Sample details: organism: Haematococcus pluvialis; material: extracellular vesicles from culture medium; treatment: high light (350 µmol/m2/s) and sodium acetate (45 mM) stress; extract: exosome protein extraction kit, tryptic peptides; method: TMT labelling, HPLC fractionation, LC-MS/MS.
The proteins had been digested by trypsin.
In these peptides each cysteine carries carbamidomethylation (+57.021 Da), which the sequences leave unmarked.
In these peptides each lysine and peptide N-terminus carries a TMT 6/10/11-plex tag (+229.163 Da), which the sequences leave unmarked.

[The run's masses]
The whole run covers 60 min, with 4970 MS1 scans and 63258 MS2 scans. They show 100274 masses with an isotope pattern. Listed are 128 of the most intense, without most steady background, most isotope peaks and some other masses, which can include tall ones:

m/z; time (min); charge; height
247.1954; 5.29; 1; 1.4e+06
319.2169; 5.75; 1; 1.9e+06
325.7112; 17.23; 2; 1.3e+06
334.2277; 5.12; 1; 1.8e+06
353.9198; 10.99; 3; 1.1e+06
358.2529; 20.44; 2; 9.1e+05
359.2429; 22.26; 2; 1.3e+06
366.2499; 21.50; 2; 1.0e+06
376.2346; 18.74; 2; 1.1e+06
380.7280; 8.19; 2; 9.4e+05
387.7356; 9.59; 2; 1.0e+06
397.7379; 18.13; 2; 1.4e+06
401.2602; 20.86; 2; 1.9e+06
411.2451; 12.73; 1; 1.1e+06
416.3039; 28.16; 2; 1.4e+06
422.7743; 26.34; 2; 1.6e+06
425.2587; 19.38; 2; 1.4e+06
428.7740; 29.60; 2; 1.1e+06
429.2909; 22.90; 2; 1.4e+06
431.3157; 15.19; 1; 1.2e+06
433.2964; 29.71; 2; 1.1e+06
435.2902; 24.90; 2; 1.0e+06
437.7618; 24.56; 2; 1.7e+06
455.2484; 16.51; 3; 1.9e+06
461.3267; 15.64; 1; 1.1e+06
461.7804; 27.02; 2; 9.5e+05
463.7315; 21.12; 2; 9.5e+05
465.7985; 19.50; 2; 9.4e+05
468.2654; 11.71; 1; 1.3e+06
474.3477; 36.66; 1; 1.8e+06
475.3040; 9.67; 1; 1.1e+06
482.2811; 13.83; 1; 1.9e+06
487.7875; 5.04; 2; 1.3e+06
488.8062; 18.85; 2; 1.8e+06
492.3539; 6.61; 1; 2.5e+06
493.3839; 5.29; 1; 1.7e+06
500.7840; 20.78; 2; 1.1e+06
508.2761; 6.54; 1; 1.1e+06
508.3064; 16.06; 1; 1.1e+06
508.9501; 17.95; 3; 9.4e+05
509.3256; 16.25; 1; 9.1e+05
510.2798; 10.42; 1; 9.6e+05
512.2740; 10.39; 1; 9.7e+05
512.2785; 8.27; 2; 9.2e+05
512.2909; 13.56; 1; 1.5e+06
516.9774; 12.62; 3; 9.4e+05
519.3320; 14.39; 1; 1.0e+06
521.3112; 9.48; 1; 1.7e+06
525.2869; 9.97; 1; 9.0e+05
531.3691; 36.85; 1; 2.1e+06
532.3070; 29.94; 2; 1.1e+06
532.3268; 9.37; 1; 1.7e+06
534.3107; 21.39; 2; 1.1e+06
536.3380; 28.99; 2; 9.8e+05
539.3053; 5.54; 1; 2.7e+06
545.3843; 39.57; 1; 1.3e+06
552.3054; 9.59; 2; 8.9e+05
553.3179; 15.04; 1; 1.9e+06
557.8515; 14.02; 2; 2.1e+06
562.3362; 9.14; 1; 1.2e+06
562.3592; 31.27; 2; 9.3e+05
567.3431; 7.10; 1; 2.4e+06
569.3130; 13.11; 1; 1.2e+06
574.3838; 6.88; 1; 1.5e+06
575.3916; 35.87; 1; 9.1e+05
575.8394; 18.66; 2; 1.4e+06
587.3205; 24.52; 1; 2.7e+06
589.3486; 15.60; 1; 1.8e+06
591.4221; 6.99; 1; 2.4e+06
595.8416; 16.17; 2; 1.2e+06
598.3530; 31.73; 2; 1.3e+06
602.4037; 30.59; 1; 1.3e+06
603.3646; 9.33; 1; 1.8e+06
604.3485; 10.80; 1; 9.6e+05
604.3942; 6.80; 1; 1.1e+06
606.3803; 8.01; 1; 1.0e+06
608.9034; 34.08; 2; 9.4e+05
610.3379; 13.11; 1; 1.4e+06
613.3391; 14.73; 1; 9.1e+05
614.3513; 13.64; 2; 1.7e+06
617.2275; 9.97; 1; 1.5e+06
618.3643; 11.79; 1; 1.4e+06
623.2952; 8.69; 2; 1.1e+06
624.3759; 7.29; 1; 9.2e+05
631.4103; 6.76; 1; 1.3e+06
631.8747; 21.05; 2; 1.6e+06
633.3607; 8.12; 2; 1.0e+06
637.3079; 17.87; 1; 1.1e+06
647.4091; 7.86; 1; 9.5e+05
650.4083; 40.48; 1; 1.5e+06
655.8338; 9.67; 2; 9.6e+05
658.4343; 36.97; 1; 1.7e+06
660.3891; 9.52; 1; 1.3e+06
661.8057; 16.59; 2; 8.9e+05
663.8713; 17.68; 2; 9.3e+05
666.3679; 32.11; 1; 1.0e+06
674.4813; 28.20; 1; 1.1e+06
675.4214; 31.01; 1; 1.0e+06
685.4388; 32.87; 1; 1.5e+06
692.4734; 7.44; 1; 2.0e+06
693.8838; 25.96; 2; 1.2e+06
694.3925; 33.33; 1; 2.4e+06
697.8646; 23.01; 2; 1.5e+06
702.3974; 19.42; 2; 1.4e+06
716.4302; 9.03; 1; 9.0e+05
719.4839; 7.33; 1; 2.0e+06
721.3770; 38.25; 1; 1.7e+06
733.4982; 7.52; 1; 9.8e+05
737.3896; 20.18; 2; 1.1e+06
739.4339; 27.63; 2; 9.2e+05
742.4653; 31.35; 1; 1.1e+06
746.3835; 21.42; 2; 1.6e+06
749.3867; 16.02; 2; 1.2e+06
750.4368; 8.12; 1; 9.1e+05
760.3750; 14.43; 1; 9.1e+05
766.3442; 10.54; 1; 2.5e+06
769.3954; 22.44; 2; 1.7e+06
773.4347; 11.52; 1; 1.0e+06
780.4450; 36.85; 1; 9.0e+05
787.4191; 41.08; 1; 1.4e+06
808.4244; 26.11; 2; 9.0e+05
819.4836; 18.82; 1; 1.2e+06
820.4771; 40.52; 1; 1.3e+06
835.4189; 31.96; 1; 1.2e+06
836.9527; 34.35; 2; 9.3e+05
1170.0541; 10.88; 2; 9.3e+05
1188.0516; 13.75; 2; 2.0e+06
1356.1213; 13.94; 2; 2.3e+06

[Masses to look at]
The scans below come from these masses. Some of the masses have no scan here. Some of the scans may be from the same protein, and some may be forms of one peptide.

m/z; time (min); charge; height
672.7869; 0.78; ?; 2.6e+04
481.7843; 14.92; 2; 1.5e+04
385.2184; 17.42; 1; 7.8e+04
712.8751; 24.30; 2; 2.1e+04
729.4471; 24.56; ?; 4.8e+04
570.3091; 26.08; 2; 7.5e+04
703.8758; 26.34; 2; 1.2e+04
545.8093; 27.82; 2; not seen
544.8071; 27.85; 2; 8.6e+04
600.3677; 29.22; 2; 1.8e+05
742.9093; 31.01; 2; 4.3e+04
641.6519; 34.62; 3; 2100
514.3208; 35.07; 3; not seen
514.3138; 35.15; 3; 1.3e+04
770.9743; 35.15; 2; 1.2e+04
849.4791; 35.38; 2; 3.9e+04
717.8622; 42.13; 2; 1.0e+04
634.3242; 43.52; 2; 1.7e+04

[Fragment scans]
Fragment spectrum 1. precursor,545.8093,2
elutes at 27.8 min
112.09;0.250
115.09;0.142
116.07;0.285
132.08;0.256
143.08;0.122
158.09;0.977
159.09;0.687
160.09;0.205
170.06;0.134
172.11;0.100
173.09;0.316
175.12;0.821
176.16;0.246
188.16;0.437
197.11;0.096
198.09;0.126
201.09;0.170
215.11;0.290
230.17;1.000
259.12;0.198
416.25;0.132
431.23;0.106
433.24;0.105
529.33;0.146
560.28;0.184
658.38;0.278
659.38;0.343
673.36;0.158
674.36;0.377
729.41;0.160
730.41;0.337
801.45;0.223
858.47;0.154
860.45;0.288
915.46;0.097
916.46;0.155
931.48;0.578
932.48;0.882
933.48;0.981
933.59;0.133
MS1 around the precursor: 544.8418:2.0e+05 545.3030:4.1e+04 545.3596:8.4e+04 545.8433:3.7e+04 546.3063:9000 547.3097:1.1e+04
Assigned peaks: {"y1": 175.12, "y5": 431.23, "y6": 560.28, "y7": 673.36, "b1": 416.25, "b2": 529.33, "b3": 658.38, "b4": 729.41, "y1-NH3": 158.09, "y2-NH3": 215.11, "immonium R-NH3": 112.09, "immonium W": 159.09, "whole tag": 230.17, "b3 13C": 659.38, "y7 13C": 674.36, "b4 13C": 730.41}
Peptide matches:
  WIEAAGGR selected as M+2 [near certain]

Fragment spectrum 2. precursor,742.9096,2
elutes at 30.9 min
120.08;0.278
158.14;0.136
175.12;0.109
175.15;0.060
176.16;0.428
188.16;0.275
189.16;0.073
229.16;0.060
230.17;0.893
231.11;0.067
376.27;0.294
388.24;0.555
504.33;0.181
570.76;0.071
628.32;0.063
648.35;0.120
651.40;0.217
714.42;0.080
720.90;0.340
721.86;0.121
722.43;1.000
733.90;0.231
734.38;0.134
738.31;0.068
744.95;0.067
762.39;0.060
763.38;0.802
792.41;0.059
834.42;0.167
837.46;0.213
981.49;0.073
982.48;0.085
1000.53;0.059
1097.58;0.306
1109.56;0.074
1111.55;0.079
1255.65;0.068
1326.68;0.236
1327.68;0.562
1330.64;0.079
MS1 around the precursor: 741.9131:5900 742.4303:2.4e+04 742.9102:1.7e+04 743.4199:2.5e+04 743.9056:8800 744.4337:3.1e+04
Assigned peaks: {"y1": 376.27, "y2": 504.33, "y3": 651.40, "y4": 722.43, "y5": 837.46, "y6": 1000.53, "y7": 1097.58, "b2": 388.24, "b4": 648.35, "b5": 763.38, "b6": 834.42, "b7": 981.49, "precursor-H2O++": 733.90, "immonium F": 120.08, "whole tag": 230.17}
Peptide matches:
  GTPYDAFQK [near certain]

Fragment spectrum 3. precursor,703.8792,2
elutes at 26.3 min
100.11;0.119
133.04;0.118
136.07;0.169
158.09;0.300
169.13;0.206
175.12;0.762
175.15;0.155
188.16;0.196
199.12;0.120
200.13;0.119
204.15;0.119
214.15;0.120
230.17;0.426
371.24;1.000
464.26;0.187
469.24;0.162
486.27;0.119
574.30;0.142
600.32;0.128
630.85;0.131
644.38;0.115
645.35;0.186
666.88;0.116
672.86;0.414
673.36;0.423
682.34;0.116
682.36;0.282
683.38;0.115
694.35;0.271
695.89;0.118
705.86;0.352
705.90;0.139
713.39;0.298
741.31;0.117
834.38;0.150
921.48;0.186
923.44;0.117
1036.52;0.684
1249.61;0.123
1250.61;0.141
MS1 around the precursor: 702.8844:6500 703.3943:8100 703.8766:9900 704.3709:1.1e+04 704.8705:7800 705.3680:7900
Assigned peaks: {"y1": 175.12, "y3": 371.24, "y4": 486.27, "y5": 600.32, "y6": 713.39, "b2": 464.26, "b4": 694.35, "b6": 921.48, "b7": 1036.52, "y1-NH3": 158.09, "y4-NH3": 469.24, "immonium Y": 136.07, "whole tag": 230.17}
Peptide matches:
  AYTELNDPVR [near certain]

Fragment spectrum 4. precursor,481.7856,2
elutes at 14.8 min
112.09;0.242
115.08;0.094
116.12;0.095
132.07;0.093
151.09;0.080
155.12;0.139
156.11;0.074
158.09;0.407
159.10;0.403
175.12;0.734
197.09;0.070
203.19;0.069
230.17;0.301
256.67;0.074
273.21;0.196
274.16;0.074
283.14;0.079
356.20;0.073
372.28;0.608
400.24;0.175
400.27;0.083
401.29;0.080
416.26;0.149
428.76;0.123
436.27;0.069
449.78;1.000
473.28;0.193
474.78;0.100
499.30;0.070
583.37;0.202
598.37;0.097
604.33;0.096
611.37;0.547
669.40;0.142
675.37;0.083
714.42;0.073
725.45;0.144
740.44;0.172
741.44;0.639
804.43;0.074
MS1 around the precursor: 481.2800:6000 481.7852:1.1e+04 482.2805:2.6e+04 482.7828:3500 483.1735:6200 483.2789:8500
Assigned peaks: {"y1": 175.12, "y4": 416.26, "b2": 400.27, "b4": 604.33, "b5": 675.37, "y1-NH3": 158.09, "y5-CH4SO": 499.30, "b5-CH4SO": 611.37, "a1": 273.21, "a2": 372.28, "precursor-CH4SO++": 449.78, "immonium R-NH3": 112.09, "whole tag": 230.17}
Peptide matches:
  AVM[Oxidation]GAIR [near certain]

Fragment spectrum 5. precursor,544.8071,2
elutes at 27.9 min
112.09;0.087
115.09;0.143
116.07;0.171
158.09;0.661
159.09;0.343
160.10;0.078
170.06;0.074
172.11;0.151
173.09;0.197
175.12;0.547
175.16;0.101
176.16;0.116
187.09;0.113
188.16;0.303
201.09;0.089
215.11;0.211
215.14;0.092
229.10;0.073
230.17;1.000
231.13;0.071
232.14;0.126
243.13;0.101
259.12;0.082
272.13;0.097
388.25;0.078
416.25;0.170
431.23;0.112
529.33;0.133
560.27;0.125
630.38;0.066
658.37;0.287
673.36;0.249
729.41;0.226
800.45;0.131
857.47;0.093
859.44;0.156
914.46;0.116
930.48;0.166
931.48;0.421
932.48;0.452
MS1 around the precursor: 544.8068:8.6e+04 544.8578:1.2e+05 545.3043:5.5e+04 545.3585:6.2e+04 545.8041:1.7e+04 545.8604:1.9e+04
Assigned peaks: {"y1": 175.12, "y5": 431.23, "y6": 560.27, "y7": 673.36, "b1": 416.25, "b2": 529.33, "b3": 658.37, "b4": 729.41, "b5": 800.45, "b6": 857.47, "y1-NH3": 158.09, "y2-NH3": 215.11, "y3-NH3": 272.13, "a1": 388.25, "a3": 630.38, "int. EA-CO": 173.09, "int. EA": 201.09, "int. IE-CO": 215.14, "int. IE": 243.13, "immonium R-NH3": 112.09, "immonium W": 159.09, "whole tag": 230.17, "immonium W 13C": 160.10}
Peptide matches:
  WIEAAGGR [near certain]

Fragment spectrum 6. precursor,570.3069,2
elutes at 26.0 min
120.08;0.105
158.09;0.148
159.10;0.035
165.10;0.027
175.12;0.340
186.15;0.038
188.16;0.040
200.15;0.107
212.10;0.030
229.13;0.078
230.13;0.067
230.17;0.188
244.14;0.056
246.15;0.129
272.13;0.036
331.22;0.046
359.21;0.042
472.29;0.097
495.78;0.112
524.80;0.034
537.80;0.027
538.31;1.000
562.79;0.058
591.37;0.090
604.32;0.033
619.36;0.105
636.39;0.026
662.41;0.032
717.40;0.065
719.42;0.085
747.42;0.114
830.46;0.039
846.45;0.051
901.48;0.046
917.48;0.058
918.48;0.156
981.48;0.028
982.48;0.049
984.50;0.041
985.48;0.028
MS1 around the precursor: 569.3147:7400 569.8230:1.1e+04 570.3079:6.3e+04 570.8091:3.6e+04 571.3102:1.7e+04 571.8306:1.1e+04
Assigned peaks: {"y1": 175.12, "y2": 246.15, "b1": 359.21, "b2": 472.29, "b3": 619.36, "b4": 747.42, "y1-NH3": 158.09, "y2-NH3": 229.13, "y5-CH4SO": 604.32, "y6-CH4SO": 717.40, "b5-CH4SO": 830.46, "a1": 331.22, "a3": 591.37, "a4": 719.42, "precursor-CH4SO++": 538.31, "immonium F": 120.08, "whole tag": 230.17}
Peptide matches:
  ELFQM[Oxidation]AR [near certain]

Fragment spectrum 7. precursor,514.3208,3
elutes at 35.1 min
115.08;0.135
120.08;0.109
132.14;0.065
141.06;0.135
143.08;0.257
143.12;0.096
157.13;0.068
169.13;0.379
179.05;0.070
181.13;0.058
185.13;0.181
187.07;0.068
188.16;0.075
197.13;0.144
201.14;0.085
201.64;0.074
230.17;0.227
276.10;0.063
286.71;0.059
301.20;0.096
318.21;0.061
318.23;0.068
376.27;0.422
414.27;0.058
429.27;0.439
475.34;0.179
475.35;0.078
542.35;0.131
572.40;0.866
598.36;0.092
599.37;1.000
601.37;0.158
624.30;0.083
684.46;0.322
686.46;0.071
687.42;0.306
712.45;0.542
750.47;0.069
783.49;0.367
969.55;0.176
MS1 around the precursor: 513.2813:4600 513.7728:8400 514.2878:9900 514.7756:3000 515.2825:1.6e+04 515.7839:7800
Assigned peaks: {"y1": 376.27, "y2": 475.34, "y3": 572.40, "y3++": 286.71, "y4": 687.42, "b1": 301.20, "b2": 429.27, "b3": 542.35, "b4": 599.37, "b5": 712.45, "b6": 783.49, "b8": 969.55, "a5": 684.46, "int. AA-CO": 115.08, "int. AA": 143.08, "int. LA-CO": 157.13, "int. PV-CO": 169.13, "int. LA": 185.13, "int. AD": 187.07, "int. PV": 197.13, "whole tag": 230.17}
Peptide matches:
  AQLGLAADPVK [near certain]

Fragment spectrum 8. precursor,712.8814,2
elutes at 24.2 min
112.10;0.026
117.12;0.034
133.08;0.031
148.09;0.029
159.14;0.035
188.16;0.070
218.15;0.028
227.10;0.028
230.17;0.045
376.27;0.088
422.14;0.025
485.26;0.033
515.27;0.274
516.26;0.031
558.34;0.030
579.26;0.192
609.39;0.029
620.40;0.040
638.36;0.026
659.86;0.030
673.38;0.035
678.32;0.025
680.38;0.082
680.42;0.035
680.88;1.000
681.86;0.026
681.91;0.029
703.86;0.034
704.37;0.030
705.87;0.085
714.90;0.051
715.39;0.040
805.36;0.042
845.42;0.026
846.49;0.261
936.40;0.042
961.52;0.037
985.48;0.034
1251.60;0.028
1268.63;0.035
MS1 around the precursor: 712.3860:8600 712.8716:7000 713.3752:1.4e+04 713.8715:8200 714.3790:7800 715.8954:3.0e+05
Assigned peaks: {"y1": 376.27, "y3": 620.40, "y5": 846.49, "y6": 961.52, "b3": 579.26, "b5": 805.36, "b6": 936.40, "y7-NH3++": 516.26, "b3-CH4SO": 515.27, "b7-CH4SO": 985.48, "precursor-CH4SO++": 680.88, "precursor-NH3++": 704.37, "whole tag": 230.17}
Peptide matches:
  M[Oxidation]SDPEMIK [near certain]

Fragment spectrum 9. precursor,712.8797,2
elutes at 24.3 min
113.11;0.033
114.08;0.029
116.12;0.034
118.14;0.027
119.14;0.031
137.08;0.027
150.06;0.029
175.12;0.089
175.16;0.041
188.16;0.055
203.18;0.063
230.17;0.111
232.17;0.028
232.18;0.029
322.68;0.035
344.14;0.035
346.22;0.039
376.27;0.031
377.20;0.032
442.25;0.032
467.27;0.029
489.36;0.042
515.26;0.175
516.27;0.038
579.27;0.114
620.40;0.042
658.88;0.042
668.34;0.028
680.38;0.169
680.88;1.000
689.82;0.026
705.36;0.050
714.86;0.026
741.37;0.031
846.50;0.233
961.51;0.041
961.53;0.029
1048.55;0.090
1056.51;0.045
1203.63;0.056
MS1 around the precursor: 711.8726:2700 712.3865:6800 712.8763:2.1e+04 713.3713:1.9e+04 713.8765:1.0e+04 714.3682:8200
Same precursor as scan 8 and at about the same time. The peaks in common include that scan's b3, y1, y3, y5 and y6.
Assigned peaks: {"y1": 376.27, "y2": 489.36, "y3": 620.40, "y5": 846.50, "y6": 961.53, "y7": 1048.55, "b1": 377.20, "b3": 579.27, "y7-NH3++": 516.27, "b3-CH4SO": 515.26, "precursor-CH4SO++": 680.88, "whole tag": 230.17}
Peptide matches:
  M[Oxidation]SDPEMIK [near certain]

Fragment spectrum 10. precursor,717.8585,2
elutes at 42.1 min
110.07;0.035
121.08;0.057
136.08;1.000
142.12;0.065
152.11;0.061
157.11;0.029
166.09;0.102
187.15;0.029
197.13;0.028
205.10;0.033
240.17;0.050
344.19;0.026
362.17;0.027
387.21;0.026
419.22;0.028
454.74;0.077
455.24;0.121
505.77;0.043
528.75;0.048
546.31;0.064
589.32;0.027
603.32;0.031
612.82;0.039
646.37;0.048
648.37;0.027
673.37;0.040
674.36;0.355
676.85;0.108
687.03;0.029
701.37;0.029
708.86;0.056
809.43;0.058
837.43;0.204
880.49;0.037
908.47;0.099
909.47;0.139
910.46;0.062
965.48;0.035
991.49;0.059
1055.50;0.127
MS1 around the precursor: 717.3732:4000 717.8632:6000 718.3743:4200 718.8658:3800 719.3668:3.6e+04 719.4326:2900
Assigned peaks: {"y1": 166.09, "b4": 546.31, "b5": 674.36, "b6": 837.43, "b7": 908.47, "b8": 1055.50, "a5": 646.37, "a6": 809.43, "precursor-H2O++": 708.86, "int. M[Oxidation]LT": 362.17, "immonium Y": 136.08}
Peptide matches:
  GTTGQYAM[Oxidation]LTF [near certain]

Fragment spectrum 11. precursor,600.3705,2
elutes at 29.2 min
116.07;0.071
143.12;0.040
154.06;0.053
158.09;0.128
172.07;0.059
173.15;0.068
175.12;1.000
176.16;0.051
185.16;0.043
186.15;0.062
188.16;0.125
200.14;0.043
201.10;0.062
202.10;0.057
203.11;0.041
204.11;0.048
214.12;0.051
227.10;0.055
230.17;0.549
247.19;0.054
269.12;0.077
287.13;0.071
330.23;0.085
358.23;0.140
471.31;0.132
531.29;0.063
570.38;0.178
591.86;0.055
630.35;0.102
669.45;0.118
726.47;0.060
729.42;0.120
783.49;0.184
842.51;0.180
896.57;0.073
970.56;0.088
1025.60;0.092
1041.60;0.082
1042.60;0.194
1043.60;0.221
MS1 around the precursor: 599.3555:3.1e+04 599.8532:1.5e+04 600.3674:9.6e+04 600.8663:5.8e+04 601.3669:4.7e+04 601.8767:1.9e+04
Assigned peaks: {"y1": 175.12, "y5": 531.29, "y6": 630.35, "y7": 729.42, "y8": 842.51, "b1": 358.23, "b2": 471.31, "b3": 570.38, "b4": 669.45, "b5": 726.47, "b6": 783.49, "b7": 896.57, "y1-NH3": 158.09, "y2-NH3": 287.13, "a1": 330.23, "int. VGG": 214.12, "whole tag": 230.17}
Peptide matches:
  QLVVGGIER [near certain]

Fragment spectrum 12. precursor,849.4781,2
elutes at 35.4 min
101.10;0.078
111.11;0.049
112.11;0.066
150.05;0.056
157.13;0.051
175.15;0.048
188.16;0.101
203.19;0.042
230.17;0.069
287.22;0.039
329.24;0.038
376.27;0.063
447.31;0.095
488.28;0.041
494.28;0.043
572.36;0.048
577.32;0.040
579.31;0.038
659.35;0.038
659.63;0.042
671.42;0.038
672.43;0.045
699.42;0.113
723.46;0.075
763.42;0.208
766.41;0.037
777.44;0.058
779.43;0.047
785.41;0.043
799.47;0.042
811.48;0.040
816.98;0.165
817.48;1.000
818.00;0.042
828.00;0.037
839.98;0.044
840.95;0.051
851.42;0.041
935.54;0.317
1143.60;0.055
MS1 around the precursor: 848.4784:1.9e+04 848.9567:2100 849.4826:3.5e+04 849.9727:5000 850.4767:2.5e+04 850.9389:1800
Assigned peaks: {"y1": 376.27, "y2": 447.31, "y4": 723.46, "y6": 935.54, "b1": 329.24, "b3": 577.32, "b5": 763.42, "b5-CH4SO": 699.42, "precursor-CH4SO++": 817.48, "whole tag": 230.17}
Peptide matches:
  VTM[Oxidation]SVPDYIAK [near certain]

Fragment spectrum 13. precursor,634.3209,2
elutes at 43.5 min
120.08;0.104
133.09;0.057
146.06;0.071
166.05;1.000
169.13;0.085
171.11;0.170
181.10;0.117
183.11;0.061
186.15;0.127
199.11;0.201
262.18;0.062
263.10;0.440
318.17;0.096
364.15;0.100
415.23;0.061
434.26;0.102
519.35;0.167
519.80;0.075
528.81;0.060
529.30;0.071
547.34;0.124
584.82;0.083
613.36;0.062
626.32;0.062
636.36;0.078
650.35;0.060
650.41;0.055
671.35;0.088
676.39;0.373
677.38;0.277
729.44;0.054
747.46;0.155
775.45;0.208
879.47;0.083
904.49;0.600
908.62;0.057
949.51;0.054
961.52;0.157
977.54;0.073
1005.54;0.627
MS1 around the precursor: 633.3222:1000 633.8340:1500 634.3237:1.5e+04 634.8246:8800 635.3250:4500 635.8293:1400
Assigned peaks: {"y1": 166.05, "y2": 263.10, "y3": 364.15, "b2": 434.26, "b3": 547.34, "b4": 676.39, "b5": 775.45, "b6": 904.49, "b7": 1005.54, "y2-CH4SO": 199.11, "a3": 519.35, "a5": 747.46, "a7": 977.54, "immonium F": 120.08}
Peptide matches:
  GFLEVETPM[Oxidation] [near certain]

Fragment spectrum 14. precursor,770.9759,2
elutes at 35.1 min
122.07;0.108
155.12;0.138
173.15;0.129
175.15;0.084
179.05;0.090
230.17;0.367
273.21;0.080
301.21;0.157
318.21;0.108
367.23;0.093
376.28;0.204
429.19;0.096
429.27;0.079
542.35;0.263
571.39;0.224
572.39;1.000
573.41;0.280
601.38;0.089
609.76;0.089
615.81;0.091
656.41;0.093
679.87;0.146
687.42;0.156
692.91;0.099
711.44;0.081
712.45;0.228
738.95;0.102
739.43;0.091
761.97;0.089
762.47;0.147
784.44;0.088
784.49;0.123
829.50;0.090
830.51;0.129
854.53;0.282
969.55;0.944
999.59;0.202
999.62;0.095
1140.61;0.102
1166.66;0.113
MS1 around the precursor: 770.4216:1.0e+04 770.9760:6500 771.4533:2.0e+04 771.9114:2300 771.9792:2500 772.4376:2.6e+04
The same neutral mass as scan 7, at another charge and at about the same time. Shared peaks include scan 7's b1, b2, b3, b5, b8, y1, y3 and y4.
Assigned peaks: {"y1": 376.28, "y3": 572.39, "y4": 687.42, "y6": 829.50, "y8": 999.59, "b1": 301.21, "b2": 429.27, "b3": 542.35, "b5": 712.45, "b7": 854.53, "b8": 969.55, "precursor-H2O++": 761.97, "precursor-NH3++": 762.47, "whole tag": 230.17}
Peptide matches:
  AQLGLAADPVK [near certain]

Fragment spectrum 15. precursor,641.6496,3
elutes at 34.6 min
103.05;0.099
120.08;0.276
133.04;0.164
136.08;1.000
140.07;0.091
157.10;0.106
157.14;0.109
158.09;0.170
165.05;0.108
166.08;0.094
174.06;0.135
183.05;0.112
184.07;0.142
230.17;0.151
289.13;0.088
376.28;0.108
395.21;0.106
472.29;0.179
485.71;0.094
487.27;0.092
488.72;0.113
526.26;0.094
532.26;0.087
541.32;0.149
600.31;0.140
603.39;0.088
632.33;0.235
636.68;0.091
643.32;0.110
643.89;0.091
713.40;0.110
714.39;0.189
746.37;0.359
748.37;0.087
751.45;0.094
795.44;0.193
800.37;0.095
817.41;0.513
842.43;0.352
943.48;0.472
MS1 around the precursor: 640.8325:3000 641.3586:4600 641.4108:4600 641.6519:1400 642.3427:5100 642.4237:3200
Assigned peaks: {"y5": 600.31, "y6": 713.40, "y7": 842.43, "y8": 943.48, "b2": 472.29, "b3": 632.33, "b4": 746.37, "b5": 817.41, "y1-NH3": 158.09, "b5-NH3": 800.37, "immonium C(cam)": 133.04, "immonium Y": 136.08, "whole tag": 230.17}
Peptide matches:
  ELCNAYTELNDPVR [near certain]

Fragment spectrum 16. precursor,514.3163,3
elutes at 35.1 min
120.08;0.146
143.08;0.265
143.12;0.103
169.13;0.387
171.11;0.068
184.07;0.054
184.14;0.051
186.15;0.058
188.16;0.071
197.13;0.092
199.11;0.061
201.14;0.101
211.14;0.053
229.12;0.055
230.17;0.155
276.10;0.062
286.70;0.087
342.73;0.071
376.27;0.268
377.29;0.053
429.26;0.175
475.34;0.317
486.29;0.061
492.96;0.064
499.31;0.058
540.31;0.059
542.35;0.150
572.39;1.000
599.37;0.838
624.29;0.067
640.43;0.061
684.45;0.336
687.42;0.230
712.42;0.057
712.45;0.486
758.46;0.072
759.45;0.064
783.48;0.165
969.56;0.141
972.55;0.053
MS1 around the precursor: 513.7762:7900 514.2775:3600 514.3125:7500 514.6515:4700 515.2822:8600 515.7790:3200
Same neutral mass as scan 14, in a different charge state and at about the same time. Recurring here: scan 14's b2, b3, b5, b8, y1, y3 and y4.
Assigned peaks: {"y1": 376.27, "y2": 475.34, "y3": 572.39, "y3++": 286.70, "y4": 687.42, "y5": 758.46, "b2": 429.26, "b3": 542.35, "b4": 599.37, "b5": 712.45, "b6": 783.48, "b8": 969.56, "a5": 684.45, "int. AA": 143.08, "int. LG-CO": 143.12, "int. PV-CO": 169.13, "int. LG": 171.11, "int. PV": 197.13}
Peptide matches:
  AQLGLAADPVK [near certain]

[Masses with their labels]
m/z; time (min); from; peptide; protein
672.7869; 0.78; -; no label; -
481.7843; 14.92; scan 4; AVM[Oxidation]GAIR; pyridoxal 5'-phosphate synthase (glutamine hydrolyzing) (A0A6A0A1S0)
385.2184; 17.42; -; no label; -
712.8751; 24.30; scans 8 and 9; M[Oxidation]SDPEMIK; pyridoxal 5'-phosphate synthase (glutamine hydrolyzing) (A0A6A0A1S0)
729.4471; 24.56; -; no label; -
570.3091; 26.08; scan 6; ELFQM[Oxidation]AR; Regulatory particle triple-A ATPase subunit 1 (A0A6A0A276)
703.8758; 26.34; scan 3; AYTELNDPVR; Lysine--tRNA ligase (A0A699YQ06)
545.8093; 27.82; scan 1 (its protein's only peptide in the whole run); WIEAAGGR selected as M+2; folate gamma-glutamyl hydrolase (A0A6A0A0C9) (rests on one peptide)
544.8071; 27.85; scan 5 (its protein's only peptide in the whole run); WIEAAGGR; folate gamma-glutamyl hydrolase (A0A6A0A0C9) (rests on one peptide)
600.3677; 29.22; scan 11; QLVVGGIER; Lysine--tRNA ligase (A0A699YQ06)
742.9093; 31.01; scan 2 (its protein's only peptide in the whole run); GTPYDAFQK; Translocon-associated protein subunit alpha (A0A699ZFH8) (rests on one peptide)
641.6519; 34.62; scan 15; ELCNAYTELNDPVR; Lysine--tRNA ligase (A0A699YQ06)
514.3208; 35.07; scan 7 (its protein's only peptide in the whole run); AQLGLAADPVK; Solute carrier family 35 member F6 (A0A699ZIU2) (rests on one peptide)
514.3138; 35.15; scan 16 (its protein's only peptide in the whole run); AQLGLAADPVK; Solute carrier family 35 member F6 (A0A699ZIU2) (rests on one peptide)
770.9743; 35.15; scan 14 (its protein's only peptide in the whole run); AQLGLAADPVK; Solute carrier family 35 member F6 (A0A699ZIU2) (rests on one peptide)
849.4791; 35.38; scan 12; VTM[Oxidation]SVPDYIAK; Lysine--tRNA ligase (A0A699YQ06)
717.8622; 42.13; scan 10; GTTGQYAM[Oxidation]LTF; Expressed protein (A0A6A0A7Z1)
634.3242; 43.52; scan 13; GFLEVETPM[Oxidation]; Lysine--tRNA ligase (A0A699YQ06)

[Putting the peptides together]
- Scans 3, 11, 12, 13 and 15: 5 peptides of Lysine--tRNA ligase (HaLaN_06828, A0A699YQ06, Haematococcus lacustris). These scans cover residues 48-58, 210-218, 254-262 and 440-453 of its 506 residues.
- Scans 4, 8 and 9: 2 peptides of pyridoxal 5'-phosphate synthase (glutamine hydrolyzing) (HaLaN_04959, A0A6A0A1S0, Haematococcus lacustris). These scans cover residues 61-68 and 166-172 of its 293 residues.